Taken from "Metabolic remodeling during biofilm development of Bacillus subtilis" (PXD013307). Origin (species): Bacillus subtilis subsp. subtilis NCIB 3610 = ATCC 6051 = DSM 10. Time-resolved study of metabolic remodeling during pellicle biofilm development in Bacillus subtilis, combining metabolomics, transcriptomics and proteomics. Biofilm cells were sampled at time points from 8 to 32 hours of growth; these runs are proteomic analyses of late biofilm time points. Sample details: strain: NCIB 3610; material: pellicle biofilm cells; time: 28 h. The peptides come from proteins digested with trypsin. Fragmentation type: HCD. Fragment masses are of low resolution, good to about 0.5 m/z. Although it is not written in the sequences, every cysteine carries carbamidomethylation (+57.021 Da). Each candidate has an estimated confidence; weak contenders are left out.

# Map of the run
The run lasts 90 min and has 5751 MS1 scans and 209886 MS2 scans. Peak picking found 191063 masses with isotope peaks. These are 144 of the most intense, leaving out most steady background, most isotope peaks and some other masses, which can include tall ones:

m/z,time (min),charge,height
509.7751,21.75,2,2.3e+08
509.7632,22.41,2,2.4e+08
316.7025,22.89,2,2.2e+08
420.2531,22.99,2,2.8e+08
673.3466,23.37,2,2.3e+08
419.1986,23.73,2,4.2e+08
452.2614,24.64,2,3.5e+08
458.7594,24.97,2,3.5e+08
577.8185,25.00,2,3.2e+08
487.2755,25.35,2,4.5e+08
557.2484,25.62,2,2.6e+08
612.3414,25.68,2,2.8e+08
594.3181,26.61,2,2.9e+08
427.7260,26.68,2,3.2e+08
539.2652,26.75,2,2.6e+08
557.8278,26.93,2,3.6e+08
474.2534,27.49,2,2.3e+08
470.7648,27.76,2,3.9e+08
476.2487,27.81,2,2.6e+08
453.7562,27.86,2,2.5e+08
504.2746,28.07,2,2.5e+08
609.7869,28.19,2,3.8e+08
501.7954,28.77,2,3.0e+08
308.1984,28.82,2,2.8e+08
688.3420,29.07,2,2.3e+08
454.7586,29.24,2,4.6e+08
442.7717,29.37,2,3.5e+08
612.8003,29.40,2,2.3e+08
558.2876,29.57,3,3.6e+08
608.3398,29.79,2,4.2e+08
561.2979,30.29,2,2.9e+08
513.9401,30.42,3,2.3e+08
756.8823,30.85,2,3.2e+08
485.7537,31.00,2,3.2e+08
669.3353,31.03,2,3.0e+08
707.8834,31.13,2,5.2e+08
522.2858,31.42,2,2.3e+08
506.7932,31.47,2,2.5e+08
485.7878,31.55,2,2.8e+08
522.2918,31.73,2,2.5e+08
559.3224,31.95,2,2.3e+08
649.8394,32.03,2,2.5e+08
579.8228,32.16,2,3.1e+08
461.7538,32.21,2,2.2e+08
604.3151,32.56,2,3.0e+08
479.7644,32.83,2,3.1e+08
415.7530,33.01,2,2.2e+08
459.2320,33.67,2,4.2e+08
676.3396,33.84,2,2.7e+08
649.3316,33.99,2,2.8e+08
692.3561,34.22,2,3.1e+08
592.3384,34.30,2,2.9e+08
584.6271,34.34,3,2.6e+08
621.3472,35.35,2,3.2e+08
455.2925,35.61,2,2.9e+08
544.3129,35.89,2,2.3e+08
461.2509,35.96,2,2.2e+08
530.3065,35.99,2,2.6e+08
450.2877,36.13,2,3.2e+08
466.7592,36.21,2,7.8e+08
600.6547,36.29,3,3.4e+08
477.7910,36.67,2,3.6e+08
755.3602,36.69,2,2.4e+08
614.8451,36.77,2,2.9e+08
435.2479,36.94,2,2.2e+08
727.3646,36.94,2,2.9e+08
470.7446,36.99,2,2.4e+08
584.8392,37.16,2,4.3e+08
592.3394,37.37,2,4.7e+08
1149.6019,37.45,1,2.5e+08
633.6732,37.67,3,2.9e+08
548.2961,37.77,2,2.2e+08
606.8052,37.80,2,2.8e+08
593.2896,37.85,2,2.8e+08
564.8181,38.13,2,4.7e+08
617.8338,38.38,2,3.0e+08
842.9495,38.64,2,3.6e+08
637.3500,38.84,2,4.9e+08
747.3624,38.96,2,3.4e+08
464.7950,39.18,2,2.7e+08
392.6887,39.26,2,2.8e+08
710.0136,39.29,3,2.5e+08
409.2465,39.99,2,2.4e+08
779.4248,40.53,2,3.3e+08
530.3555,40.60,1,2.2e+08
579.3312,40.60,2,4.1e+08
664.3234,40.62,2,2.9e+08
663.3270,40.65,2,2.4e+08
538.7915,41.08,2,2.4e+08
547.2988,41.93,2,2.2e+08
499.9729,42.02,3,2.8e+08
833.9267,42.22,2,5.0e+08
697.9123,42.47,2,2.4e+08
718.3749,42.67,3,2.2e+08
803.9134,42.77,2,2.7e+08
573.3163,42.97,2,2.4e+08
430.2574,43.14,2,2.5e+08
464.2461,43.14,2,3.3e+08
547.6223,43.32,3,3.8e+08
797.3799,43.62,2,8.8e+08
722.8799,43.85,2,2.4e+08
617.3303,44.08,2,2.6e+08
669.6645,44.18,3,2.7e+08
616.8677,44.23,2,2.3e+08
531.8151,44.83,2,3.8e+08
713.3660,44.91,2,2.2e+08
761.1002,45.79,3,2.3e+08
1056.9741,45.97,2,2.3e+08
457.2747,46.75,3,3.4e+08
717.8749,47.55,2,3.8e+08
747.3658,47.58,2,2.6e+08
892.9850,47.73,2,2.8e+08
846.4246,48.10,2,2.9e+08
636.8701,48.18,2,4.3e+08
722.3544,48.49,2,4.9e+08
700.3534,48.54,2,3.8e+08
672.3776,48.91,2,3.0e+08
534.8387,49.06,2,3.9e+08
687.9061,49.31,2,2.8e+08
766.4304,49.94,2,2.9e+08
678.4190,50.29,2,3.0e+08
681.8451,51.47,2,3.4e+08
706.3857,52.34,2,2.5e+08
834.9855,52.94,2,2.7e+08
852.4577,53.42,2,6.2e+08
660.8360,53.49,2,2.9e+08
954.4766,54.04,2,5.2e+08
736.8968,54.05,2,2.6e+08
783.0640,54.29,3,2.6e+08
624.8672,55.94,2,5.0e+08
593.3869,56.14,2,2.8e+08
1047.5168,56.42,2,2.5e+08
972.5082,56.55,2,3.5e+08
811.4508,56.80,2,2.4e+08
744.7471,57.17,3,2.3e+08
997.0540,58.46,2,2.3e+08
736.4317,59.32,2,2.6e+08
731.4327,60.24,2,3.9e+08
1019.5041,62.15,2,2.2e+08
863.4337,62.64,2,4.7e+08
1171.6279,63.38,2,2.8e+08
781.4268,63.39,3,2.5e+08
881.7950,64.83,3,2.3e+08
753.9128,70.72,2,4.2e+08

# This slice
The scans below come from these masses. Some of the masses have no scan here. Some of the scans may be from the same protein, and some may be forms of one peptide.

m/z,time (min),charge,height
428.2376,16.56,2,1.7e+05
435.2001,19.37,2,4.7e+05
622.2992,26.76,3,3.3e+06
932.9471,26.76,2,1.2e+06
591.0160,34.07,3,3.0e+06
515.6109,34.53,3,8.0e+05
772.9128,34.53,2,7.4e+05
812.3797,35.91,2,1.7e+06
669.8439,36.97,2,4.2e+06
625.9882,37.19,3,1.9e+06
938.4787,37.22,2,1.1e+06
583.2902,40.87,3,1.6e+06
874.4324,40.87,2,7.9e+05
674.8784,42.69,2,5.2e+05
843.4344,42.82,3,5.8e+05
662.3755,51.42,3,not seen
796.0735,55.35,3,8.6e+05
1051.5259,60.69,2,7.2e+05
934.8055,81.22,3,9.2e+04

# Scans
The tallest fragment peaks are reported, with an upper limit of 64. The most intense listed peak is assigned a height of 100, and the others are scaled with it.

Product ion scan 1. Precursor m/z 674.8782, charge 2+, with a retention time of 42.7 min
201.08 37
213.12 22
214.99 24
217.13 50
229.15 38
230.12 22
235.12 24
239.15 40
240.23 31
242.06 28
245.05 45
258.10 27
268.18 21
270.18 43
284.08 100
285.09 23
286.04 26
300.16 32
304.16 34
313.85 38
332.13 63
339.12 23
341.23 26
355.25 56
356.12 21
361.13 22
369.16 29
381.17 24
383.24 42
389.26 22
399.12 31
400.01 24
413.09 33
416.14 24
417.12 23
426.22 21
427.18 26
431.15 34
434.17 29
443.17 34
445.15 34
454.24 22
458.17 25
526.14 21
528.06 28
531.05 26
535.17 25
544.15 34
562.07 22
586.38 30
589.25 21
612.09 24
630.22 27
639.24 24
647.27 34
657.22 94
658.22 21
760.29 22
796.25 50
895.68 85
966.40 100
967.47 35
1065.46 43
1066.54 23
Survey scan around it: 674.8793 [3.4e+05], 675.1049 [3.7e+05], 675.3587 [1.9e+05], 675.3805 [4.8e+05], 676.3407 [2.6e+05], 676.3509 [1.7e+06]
ID: LAVVAVNFTSAEK
Chance of being right: 0.99
Next best: none
Fragment matches: 434.17 y4, 535.17 y5, 796.25 y7, 399.12 y7++, 966.40 y9, 1065.46 y10, 284.08 b3, 383.24 b4, 454.24 b5, 258.10 y2-H2O, 416.14 y4-H2O, 426.22 a5, 967.47 y9 isotope, 1066.54 y10 isotope

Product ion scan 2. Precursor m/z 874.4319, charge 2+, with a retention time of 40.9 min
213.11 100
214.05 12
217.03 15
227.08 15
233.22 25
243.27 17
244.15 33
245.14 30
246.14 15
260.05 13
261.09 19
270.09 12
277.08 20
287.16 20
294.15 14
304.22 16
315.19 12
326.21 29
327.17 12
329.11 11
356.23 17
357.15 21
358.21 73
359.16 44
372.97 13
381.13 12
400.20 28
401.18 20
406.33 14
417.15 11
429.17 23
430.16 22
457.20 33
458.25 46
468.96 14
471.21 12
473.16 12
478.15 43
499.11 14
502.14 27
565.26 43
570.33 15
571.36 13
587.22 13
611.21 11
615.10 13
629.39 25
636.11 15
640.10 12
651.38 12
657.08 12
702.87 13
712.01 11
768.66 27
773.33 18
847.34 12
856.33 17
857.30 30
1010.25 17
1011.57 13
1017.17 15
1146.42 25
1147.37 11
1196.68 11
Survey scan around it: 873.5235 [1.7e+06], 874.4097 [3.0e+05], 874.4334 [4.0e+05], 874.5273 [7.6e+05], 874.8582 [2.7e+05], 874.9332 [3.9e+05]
ID: LVLFEEDEHASPSFK
Chance of being right: 0.99
Next best: none
Fragment matches: 294.15 y2, 381.13 y3, 478.15 y4, 565.26 y5, 773.33 y7, 1146.42 y10, 213.11 b2, 326.21 b3, 473.16 b4, 277.08 y2-NH3, 1147.37 y10 isotope

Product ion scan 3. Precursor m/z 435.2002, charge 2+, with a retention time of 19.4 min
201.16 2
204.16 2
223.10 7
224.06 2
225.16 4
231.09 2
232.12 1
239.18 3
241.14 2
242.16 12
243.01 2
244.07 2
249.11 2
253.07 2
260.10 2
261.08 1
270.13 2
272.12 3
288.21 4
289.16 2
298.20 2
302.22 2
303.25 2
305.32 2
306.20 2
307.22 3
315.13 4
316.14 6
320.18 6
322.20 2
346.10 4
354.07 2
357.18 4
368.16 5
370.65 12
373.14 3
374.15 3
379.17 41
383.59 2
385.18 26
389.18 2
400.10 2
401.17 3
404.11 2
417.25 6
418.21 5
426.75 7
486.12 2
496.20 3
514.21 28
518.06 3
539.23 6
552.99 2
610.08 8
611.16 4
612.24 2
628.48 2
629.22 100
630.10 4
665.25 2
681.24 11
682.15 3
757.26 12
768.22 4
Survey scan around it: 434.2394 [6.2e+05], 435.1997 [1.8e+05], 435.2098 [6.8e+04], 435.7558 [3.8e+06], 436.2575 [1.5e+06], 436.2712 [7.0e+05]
ID: TSAACGFR
Chance of being right: 0.98
Next best: none
Fragment matches: 379.17 y3, 539.23 y4, 610.08 y5, 681.24 y6, 768.22 y7, 385.18 y7++, 242.16 b3-H2O, 611.16 y5 isotope, 682.15 y6 isotope

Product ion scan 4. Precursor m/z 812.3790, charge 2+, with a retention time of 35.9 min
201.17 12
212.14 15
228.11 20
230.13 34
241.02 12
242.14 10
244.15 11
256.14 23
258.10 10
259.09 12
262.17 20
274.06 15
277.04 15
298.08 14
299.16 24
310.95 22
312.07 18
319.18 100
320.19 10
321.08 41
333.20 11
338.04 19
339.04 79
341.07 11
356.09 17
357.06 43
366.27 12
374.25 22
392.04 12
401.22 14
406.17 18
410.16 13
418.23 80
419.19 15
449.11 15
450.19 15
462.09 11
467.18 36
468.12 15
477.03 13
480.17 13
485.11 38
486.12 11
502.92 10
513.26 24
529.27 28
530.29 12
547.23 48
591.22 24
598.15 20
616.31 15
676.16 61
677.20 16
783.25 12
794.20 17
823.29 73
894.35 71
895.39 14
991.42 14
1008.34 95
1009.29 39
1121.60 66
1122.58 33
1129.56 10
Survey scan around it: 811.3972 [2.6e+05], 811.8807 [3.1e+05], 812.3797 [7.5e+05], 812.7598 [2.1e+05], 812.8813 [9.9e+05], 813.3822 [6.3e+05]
ID: EGSTQLNAFEEVGDK
Chance of being right: 0.99
Next best: none
Fragment matches: 262.17 y2, 319.18 y3, 418.23 y4, 547.23 y5, 676.16 y6, 823.29 y7, 894.35 y8, 1008.34 y9, 1121.60 y10, 274.06 b3, 616.31 b6, 244.15 y2-H2O, 401.22 y4-NH3, 529.27 y5-H2O, 991.42 y9-NH3, 256.14 b3-H2O, 357.06 b4-H2O, 485.11 b5-H2O, 598.15 b6-H2O, 783.25 b8-H2O, 419.19 y4 isotope, 530.29 y5-H2O isotope, 677.20 y6 isotope, 895.39 y8 isotope, 1009.29 y9 isotope, 1122.58 y10 isotope

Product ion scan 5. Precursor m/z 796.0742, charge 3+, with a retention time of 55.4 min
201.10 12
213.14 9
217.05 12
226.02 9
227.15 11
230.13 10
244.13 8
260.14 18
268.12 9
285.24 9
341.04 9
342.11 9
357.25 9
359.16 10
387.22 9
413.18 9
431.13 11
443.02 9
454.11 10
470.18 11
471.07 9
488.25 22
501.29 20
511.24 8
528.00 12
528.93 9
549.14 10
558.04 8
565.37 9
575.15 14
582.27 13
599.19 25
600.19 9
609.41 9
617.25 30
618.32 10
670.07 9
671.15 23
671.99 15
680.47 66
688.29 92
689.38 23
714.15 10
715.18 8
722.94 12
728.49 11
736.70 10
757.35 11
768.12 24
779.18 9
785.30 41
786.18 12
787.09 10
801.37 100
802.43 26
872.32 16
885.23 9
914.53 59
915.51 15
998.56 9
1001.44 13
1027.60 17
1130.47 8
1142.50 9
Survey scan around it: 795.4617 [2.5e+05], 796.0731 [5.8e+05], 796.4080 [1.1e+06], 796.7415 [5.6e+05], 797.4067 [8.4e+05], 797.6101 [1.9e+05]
ID: QRQDAWSEENDLLLAETVLR
Chance of being right: 0.99
Next best: none
Fragment matches: 387.22 y3, 488.25 y4, 617.25 y5, 688.29 y6, 801.37 y7, 914.53 y8, 1027.60 y9, 285.24 b2, 413.18 b3, 599.19 b5, 785.30 b6, 872.32 b7, 1001.44 b8, 501.29 b8++, 1130.47 b9, 680.47 b11++, 736.70 b12++, 268.12 b2-NH3, 757.35 a6, 600.19 b5 isotope, 618.32 y5 isotope, 689.38 y6 isotope, 786.18 b6 isotope, 802.43 y7 isotope, 915.51 y8 isotope

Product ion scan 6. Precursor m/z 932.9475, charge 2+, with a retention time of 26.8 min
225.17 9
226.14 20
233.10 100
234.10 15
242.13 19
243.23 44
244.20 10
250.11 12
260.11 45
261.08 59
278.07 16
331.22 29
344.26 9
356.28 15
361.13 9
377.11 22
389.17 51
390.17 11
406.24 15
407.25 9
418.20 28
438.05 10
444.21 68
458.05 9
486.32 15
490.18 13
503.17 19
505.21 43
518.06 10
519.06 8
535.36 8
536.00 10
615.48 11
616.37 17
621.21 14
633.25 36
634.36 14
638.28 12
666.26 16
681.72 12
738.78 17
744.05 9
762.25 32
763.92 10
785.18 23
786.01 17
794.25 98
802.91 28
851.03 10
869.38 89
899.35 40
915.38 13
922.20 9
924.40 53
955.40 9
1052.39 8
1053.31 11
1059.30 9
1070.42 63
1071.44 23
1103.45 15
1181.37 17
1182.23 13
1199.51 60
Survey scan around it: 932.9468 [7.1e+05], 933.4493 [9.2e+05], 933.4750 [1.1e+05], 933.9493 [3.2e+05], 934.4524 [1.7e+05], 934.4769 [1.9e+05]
ID: FLQNYEGNHEQSSALK
Chance of being right: 0.99
Next best: none
Fragment matches: 260.11 y2, 331.22 y3, 418.20 y4, 505.21 y5, 633.25 y6, 762.25 y7, 899.35 y8, 1070.42 y10, 1199.51 y11, 681.72 y12++, 738.78 y13++, 802.91 y14++, 261.08 b2, 389.17 b3, 503.17 b4, 666.26 b5, 1103.45 b9, 242.13 y2-H2O, 1052.39 y10-H2O, 233.10 a2, 361.13 a3, 638.28 a5, 924.40 p-H2O++, 390.17 b3 isotope, 634.36 y6 isotope, 1071.44 y10 isotope

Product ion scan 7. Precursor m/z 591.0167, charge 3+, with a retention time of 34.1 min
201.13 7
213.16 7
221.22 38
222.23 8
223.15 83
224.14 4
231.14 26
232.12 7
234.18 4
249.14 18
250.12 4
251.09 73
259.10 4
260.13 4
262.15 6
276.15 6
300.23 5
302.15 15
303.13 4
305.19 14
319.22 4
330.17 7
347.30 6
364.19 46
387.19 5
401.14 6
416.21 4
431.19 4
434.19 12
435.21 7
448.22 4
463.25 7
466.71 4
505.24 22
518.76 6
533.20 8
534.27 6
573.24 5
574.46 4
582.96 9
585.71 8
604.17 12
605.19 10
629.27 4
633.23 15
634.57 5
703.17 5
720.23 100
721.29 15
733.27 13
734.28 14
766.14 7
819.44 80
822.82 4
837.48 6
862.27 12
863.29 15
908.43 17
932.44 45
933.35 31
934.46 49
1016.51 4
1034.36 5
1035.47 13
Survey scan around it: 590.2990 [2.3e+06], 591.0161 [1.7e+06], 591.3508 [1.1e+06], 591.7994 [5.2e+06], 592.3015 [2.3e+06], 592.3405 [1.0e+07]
ID: unknown

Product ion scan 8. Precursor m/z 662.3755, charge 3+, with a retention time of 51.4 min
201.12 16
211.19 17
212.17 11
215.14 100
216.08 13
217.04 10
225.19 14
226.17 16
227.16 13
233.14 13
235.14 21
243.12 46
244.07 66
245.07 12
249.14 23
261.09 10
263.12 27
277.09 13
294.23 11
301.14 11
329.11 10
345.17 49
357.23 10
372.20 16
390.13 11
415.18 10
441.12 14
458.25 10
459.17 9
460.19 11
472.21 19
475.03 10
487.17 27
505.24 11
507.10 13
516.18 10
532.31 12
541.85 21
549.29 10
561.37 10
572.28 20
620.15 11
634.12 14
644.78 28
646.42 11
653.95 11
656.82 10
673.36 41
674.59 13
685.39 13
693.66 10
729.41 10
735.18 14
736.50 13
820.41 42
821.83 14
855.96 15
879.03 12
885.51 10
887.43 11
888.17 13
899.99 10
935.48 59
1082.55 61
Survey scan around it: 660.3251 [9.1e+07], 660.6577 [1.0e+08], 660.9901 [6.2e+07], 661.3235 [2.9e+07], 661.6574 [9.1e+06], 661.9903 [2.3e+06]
ID: no reliable match

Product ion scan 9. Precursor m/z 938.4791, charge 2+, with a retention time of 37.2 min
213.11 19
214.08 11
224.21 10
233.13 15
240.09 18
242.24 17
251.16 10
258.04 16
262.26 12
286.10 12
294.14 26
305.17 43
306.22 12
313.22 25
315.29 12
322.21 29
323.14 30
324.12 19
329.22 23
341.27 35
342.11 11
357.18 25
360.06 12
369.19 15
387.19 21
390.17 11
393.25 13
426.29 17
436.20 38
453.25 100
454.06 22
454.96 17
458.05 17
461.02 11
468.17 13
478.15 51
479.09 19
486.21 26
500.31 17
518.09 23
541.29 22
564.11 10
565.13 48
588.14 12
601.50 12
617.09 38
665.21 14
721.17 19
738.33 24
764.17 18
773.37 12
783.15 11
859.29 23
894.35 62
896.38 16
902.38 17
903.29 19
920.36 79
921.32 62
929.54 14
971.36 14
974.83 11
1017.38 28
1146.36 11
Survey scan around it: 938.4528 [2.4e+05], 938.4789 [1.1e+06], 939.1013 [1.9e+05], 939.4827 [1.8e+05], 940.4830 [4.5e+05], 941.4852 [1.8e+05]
Against scan 2, the neutral mass is about 128.09 Da heavier. Recurring here: scan 2's y2, y4, y5, y7 and y10. Moved by the same mass: that scan's b2 to 341.27 (b3 here), b4 to 601.50 (b5 here).
ID: KLVLFEEDEHASPSFK
Chance of being right: 0.99
Next best: none
Fragment matches: 294.14 y2, 478.15 y4, 565.13 y5, 773.37 y7, 902.38 y8, 1017.38 y9, 1146.36 y10, 242.24 b2, 341.27 b3, 601.50 b5, 859.29 b7, 224.21 b2-H2O, 323.14 b3-H2O, 436.20 b4-H2O, 313.22 a3, 426.29 a4, 929.54 p-H2O++, 479.09 y4 isotope

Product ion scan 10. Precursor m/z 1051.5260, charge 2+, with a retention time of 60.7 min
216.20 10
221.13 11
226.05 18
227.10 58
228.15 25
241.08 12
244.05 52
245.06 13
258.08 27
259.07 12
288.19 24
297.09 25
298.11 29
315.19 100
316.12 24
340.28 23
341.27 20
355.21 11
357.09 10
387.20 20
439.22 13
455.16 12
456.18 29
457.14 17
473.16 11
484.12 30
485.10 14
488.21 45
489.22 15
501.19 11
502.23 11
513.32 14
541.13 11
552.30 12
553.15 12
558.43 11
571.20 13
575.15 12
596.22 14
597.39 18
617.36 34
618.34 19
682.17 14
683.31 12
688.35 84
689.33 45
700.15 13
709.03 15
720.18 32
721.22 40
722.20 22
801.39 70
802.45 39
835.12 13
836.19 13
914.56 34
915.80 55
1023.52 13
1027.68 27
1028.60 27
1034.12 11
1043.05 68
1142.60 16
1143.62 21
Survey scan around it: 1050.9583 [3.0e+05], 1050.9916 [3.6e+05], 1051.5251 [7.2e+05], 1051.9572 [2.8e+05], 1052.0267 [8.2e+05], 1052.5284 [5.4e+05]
Compared with scan 5, the neutral mass is about 284.16 Da lighter. Shared peaks include scan 5's y3, y4, y5, y6, y7, y8 and y9. Shifted by that mass: that scan's b5 to 315.19 (b3 here), b6 to 501.19 (b4 here).
ID: QDAWSEENDLLLAETVLR
Chance of being right: 0.99
Next best: none
Fragment matches: 288.19 y2, 387.20 y3, 488.21 y4, 617.36 y5, 688.35 y6, 801.39 y7, 914.56 y8, 1027.68 y9, 1142.60 y10, 244.05 b2, 315.19 b3, 501.19 b4, 226.05 b2-H2O, 227.10 b2-NH3, 297.09 b3-H2O, 298.11 b3-NH3, 484.12 b4-NH3, 571.20 b5-NH3, 473.16 a4, 489.22 y4 isotope, 689.33 y6 isotope, 802.45 y7 isotope

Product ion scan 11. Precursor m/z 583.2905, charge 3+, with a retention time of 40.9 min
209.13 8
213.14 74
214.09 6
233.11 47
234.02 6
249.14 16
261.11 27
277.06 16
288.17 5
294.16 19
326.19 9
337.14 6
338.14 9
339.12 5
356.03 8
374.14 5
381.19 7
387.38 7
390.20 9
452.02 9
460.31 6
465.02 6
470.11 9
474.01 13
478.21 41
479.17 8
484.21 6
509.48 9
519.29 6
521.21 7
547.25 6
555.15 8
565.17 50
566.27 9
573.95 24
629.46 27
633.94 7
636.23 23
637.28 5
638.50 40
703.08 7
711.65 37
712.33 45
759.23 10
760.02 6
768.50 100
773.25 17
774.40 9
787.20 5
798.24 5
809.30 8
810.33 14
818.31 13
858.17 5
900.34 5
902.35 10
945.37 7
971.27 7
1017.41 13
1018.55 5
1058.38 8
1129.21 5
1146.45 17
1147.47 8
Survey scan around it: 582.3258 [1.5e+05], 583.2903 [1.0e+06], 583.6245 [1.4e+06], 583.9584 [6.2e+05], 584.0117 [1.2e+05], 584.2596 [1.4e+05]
Same neutral mass as scan 2, at another charge and at about the same time. The peaks in common include that scan's b2, b3, y2, y3, y4, y5, y7 and y10.
ID: LVLFEEDEHASPSFK
Chance of being right: 0.99
Next best: none
Fragment matches: 294.16 y2, 381.19 y3, 478.21 y4, 565.17 y5, 773.25 y7, 387.38 y7++, 902.35 y8, 452.02 y8++, 1017.41 y9, 509.48 y9++, 1146.45 y10, 573.95 y10++, 638.50 y11++, 711.65 y12++, 768.50 y13++, 818.31 y14++, 213.14 b2, 326.19 b3, 277.06 y2-NH3, 547.25 y5-H2O, 629.46 y11-H2O++, 636.23 y6 or b11++, 479.17 y4 isotope, 566.27 y5 isotope, 774.40 y7 isotope, 1018.55 y9 isotope, 1147.47 y10 isotope

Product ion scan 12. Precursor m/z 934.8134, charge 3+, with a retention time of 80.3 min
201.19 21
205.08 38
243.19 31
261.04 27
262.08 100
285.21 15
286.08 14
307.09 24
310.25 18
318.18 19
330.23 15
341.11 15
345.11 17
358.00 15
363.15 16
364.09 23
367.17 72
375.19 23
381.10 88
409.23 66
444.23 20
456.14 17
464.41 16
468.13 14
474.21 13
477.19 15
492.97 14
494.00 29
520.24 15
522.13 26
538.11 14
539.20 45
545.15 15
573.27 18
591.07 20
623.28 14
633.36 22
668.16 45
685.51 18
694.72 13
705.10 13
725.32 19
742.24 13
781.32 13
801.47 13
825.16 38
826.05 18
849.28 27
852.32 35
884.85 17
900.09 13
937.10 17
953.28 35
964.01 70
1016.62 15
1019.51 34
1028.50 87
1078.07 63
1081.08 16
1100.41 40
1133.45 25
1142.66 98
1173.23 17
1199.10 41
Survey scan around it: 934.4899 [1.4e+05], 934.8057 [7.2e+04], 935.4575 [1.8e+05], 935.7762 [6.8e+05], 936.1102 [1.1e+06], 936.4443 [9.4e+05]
ID: not identified

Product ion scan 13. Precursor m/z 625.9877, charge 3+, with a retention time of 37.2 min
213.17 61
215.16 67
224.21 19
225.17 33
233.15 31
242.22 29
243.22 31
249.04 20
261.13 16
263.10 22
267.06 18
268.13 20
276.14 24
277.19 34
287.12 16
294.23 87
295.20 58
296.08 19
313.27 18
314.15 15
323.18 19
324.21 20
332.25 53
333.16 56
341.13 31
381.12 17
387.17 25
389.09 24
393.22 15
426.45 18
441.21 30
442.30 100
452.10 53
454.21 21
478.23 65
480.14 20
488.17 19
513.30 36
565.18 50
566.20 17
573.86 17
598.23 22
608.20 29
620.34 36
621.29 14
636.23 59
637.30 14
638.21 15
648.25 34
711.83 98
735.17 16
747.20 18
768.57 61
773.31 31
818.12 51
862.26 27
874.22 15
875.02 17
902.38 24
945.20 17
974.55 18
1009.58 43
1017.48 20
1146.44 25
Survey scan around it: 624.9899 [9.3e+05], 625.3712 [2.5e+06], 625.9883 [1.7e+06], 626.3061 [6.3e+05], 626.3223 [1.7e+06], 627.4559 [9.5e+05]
The same neutral mass as scan 9, at another charge and at about the same time. Recurring here: that scan's b3, y2, y4, y5, y7, y8, y9 and y10.
ID: KLVLFEEDEHASPSFK
Chance of being right: 0.99
Next best: none
Fragment matches: 294.23 y2, 381.12 y3, 478.23 y4, 565.18 y5, 636.23 y6, 773.31 y7, 387.17 y7++, 902.38 y8, 452.10 y8++, 1017.48 y9, 1146.44 y10, 573.86 y10++, 638.21 y11++, 711.83 y12++, 768.57 y13++, 818.12 y14++, 874.22 y15++, 242.22 b2, 341.13 b3, 454.21 b4, 974.55 b8, 488.17 b8++, 276.14 y2-H2O, 323.18 b3-H2O, 324.21 b3-NH3, 313.27 a3, 566.20 y5 isotope, 637.30 y6 isotope

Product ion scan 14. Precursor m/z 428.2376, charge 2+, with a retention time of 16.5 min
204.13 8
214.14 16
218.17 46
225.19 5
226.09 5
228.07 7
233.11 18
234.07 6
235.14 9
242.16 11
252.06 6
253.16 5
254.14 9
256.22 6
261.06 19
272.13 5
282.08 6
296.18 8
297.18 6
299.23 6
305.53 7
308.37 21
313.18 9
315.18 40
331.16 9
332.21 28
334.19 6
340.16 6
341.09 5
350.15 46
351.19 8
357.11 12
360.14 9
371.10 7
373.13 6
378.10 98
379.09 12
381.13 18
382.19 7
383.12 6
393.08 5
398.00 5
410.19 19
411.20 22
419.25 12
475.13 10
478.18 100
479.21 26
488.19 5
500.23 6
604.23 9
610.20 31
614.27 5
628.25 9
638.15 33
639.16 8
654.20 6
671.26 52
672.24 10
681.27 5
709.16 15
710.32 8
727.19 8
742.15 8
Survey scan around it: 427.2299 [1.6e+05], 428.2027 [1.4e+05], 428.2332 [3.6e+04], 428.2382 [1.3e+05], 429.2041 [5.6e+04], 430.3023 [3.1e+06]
ID: ALGNGQPAK
Chance of being right: 0.99
Next best: none
Fragment matches: 218.17 y2, 315.18 y3, 500.23 y5, 614.27 y6, 671.26 y7, 242.16 b3, 638.15 b7, 709.16 b8, 654.20 y7-NH3, 214.14 a3, 419.25 p-H2O++, 639.16 b7 isotope, 672.24 y7 isotope, 710.32 b8 isotope

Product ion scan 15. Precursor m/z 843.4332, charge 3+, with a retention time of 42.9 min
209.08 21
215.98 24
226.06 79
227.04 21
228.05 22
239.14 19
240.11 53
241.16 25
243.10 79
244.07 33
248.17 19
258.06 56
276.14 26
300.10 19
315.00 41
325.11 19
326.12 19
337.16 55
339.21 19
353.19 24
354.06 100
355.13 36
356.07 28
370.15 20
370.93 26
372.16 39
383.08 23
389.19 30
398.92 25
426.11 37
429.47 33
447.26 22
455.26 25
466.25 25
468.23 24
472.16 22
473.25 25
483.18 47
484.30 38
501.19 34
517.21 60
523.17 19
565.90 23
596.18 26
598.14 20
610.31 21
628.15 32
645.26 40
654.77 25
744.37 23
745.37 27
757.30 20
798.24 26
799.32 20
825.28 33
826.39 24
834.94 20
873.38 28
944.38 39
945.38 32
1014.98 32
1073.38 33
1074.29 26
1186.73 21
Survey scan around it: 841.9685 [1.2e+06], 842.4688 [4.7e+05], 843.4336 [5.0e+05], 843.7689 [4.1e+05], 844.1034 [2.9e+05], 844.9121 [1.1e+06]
ID: ENQELQNKTEQLEAEVQKLEK
Chance of being right: 0.99
Next best: none
Fragment matches: 276.14 y2, 389.19 y3, 517.21 y4, 645.26 y5, 744.37 y6, 873.38 y7, 944.38 y8, 1073.38 y9, 1186.73 y10, 1014.98 y17++, 372.16 b3, 501.19 b4, 354.06 b3-H2O, 215.98 a2, 596.18 b5-H2O or y15+++, 1074.29 y9 isotope

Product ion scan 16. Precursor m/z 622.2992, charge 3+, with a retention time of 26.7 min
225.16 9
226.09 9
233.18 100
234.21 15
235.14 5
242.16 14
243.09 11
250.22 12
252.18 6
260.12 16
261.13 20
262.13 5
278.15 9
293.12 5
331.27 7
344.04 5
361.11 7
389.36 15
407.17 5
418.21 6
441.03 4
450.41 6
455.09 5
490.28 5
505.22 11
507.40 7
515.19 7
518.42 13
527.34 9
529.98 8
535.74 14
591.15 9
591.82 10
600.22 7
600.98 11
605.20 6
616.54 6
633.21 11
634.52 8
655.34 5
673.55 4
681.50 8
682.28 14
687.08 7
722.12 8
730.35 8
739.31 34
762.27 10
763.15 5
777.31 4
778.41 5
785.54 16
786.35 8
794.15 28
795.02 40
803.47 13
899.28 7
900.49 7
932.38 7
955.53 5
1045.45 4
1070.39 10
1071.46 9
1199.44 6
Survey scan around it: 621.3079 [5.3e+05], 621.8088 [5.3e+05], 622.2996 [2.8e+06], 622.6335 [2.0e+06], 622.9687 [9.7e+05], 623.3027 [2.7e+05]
The same neutral mass as scan 6, in a different charge state and at about the same time. Shared peaks include scan 6's y3, y4, y5, y6, y7, y8, y10 and y11.
ID: FLQNYEGNHEQSSALK
Chance of being right: 0.99
Next best: none
Fragment matches: 260.12 y2, 331.27 y3, 418.21 y4, 505.22 y5, 633.21 y6, 762.27 y7, 899.28 y8, 507.40 y9++, 1070.39 y10, 1199.44 y11, 600.22 y11++, 682.28 y12++, 739.31 y13++, 261.13 b2, 803.47 b14++, 242.16 y2-H2O, 591.15 y11-H2O++, 777.31 b6-H2O, 233.18 a2, 361.11 a3, 535.74 y10++ or y14+++, 763.15 y7 isotope

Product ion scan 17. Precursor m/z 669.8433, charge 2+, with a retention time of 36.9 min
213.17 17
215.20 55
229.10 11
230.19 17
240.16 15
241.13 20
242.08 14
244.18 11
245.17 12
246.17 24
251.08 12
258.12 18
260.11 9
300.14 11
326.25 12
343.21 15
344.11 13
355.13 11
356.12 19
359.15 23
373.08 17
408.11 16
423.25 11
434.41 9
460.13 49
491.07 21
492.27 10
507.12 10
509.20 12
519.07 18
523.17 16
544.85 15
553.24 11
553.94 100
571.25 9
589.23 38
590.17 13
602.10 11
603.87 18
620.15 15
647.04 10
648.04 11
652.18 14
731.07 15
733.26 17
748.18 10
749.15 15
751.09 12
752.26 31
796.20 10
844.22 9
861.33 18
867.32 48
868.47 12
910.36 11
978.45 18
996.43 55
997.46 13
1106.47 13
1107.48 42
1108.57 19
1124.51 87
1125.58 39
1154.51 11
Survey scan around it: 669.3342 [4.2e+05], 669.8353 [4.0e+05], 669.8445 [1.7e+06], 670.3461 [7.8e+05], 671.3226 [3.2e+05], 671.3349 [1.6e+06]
ID: TIQEDYETLVK
Chance of being right: 0.99
Next best: none
Fragment matches: 246.17 y2, 359.15 y3, 460.13 y4, 589.23 y5, 752.26 y6, 867.32 y7, 434.41 y7++, 996.43 y8, 1124.51 y9, 215.20 b2, 343.21 b3, 229.10 y2-NH3, 571.25 y5-H2O, 1106.47 y9-H2O, 733.26 b6-NH3, 861.33 b7-H2O, 590.17 y5 isotope, 868.47 y7 isotope, 997.46 y8 isotope, 1125.58 y9 isotope

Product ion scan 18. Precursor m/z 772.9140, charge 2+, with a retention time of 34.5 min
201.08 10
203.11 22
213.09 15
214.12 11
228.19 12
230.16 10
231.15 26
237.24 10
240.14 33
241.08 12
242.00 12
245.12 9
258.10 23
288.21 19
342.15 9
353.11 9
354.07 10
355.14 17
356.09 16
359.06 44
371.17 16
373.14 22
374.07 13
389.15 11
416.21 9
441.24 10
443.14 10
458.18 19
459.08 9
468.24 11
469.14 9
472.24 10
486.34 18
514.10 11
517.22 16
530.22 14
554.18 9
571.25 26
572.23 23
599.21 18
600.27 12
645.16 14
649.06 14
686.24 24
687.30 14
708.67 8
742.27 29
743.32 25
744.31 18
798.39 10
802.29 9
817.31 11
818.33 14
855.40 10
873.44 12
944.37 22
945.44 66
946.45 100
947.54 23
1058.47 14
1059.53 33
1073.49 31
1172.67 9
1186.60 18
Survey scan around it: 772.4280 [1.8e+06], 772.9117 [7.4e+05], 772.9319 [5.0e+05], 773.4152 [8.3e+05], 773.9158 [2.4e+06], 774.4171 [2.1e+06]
Compared with scan 15, this peptide measures about 983.46 Da lighter. Recurring here: that scan's y3, y4, y5, y7, y8, y9 and y10.
ID: TEQLEAEVQKLEK
Chance of being right: 0.99
Next best: none
Fragment matches: 389.15 y3, 517.22 y4, 645.16 y5, 873.44 y7, 944.37 y8, 1073.49 y9, 1186.60 y10, 231.15 b2, 359.06 b3, 472.24 b4, 258.10 y2-H2O, 371.17 y3-H2O, 855.40 y7-H2O, 213.09 b2-H2O, 342.15 b3-NH3, 203.11 a2

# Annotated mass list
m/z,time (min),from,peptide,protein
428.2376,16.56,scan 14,ALGNGQPAK,rsfA
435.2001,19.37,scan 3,TSAACGFR,rsfA
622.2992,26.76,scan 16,FLQNYEGNHEQSSALK,rsfA
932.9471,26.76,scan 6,FLQNYEGNHEQSSALK,rsfA
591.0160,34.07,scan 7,unassigned,-
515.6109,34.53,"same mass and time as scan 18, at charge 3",TEQLEAEVQKLEK,rsfA
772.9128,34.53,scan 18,TEQLEAEVQKLEK,rsfA
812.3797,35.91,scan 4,EGSTQLNAFEEVGDK,rsfA
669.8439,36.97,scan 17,TIQEDYETLVK,rsfA
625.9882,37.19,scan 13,KLVLFEEDEHASPSFK,rsfA
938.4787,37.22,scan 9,KLVLFEEDEHASPSFK,rsfA
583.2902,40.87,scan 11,LVLFEEDEHASPSFK,rsfA
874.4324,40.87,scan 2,LVLFEEDEHASPSFK,rsfA
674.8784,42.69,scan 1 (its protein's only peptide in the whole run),LAVVAVNFTSAEK,yneN (rests on one peptide)
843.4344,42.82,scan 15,ENQELQNKTEQLEAEVQKLEK,rsfA
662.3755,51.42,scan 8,unassigned,-
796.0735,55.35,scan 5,QRQDAWSEENDLLLAETVLR,rsfA
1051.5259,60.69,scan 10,QDAWSEENDLLLAETVLR,rsfA
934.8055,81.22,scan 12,unassigned,-

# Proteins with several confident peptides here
- Scans 2, 3, 4, 5, 6, 9, 10, 11, 13, 14, 15, 16, 17 and 18: 11 peptides of Prespore-specific transcriptional regulator RsfA (rsfA, P39650). These scans cover residues 4-23, 27-41, 45-52, 78-86, 166-181, 190-210, 214-224 and 231-246 of its 258 residues.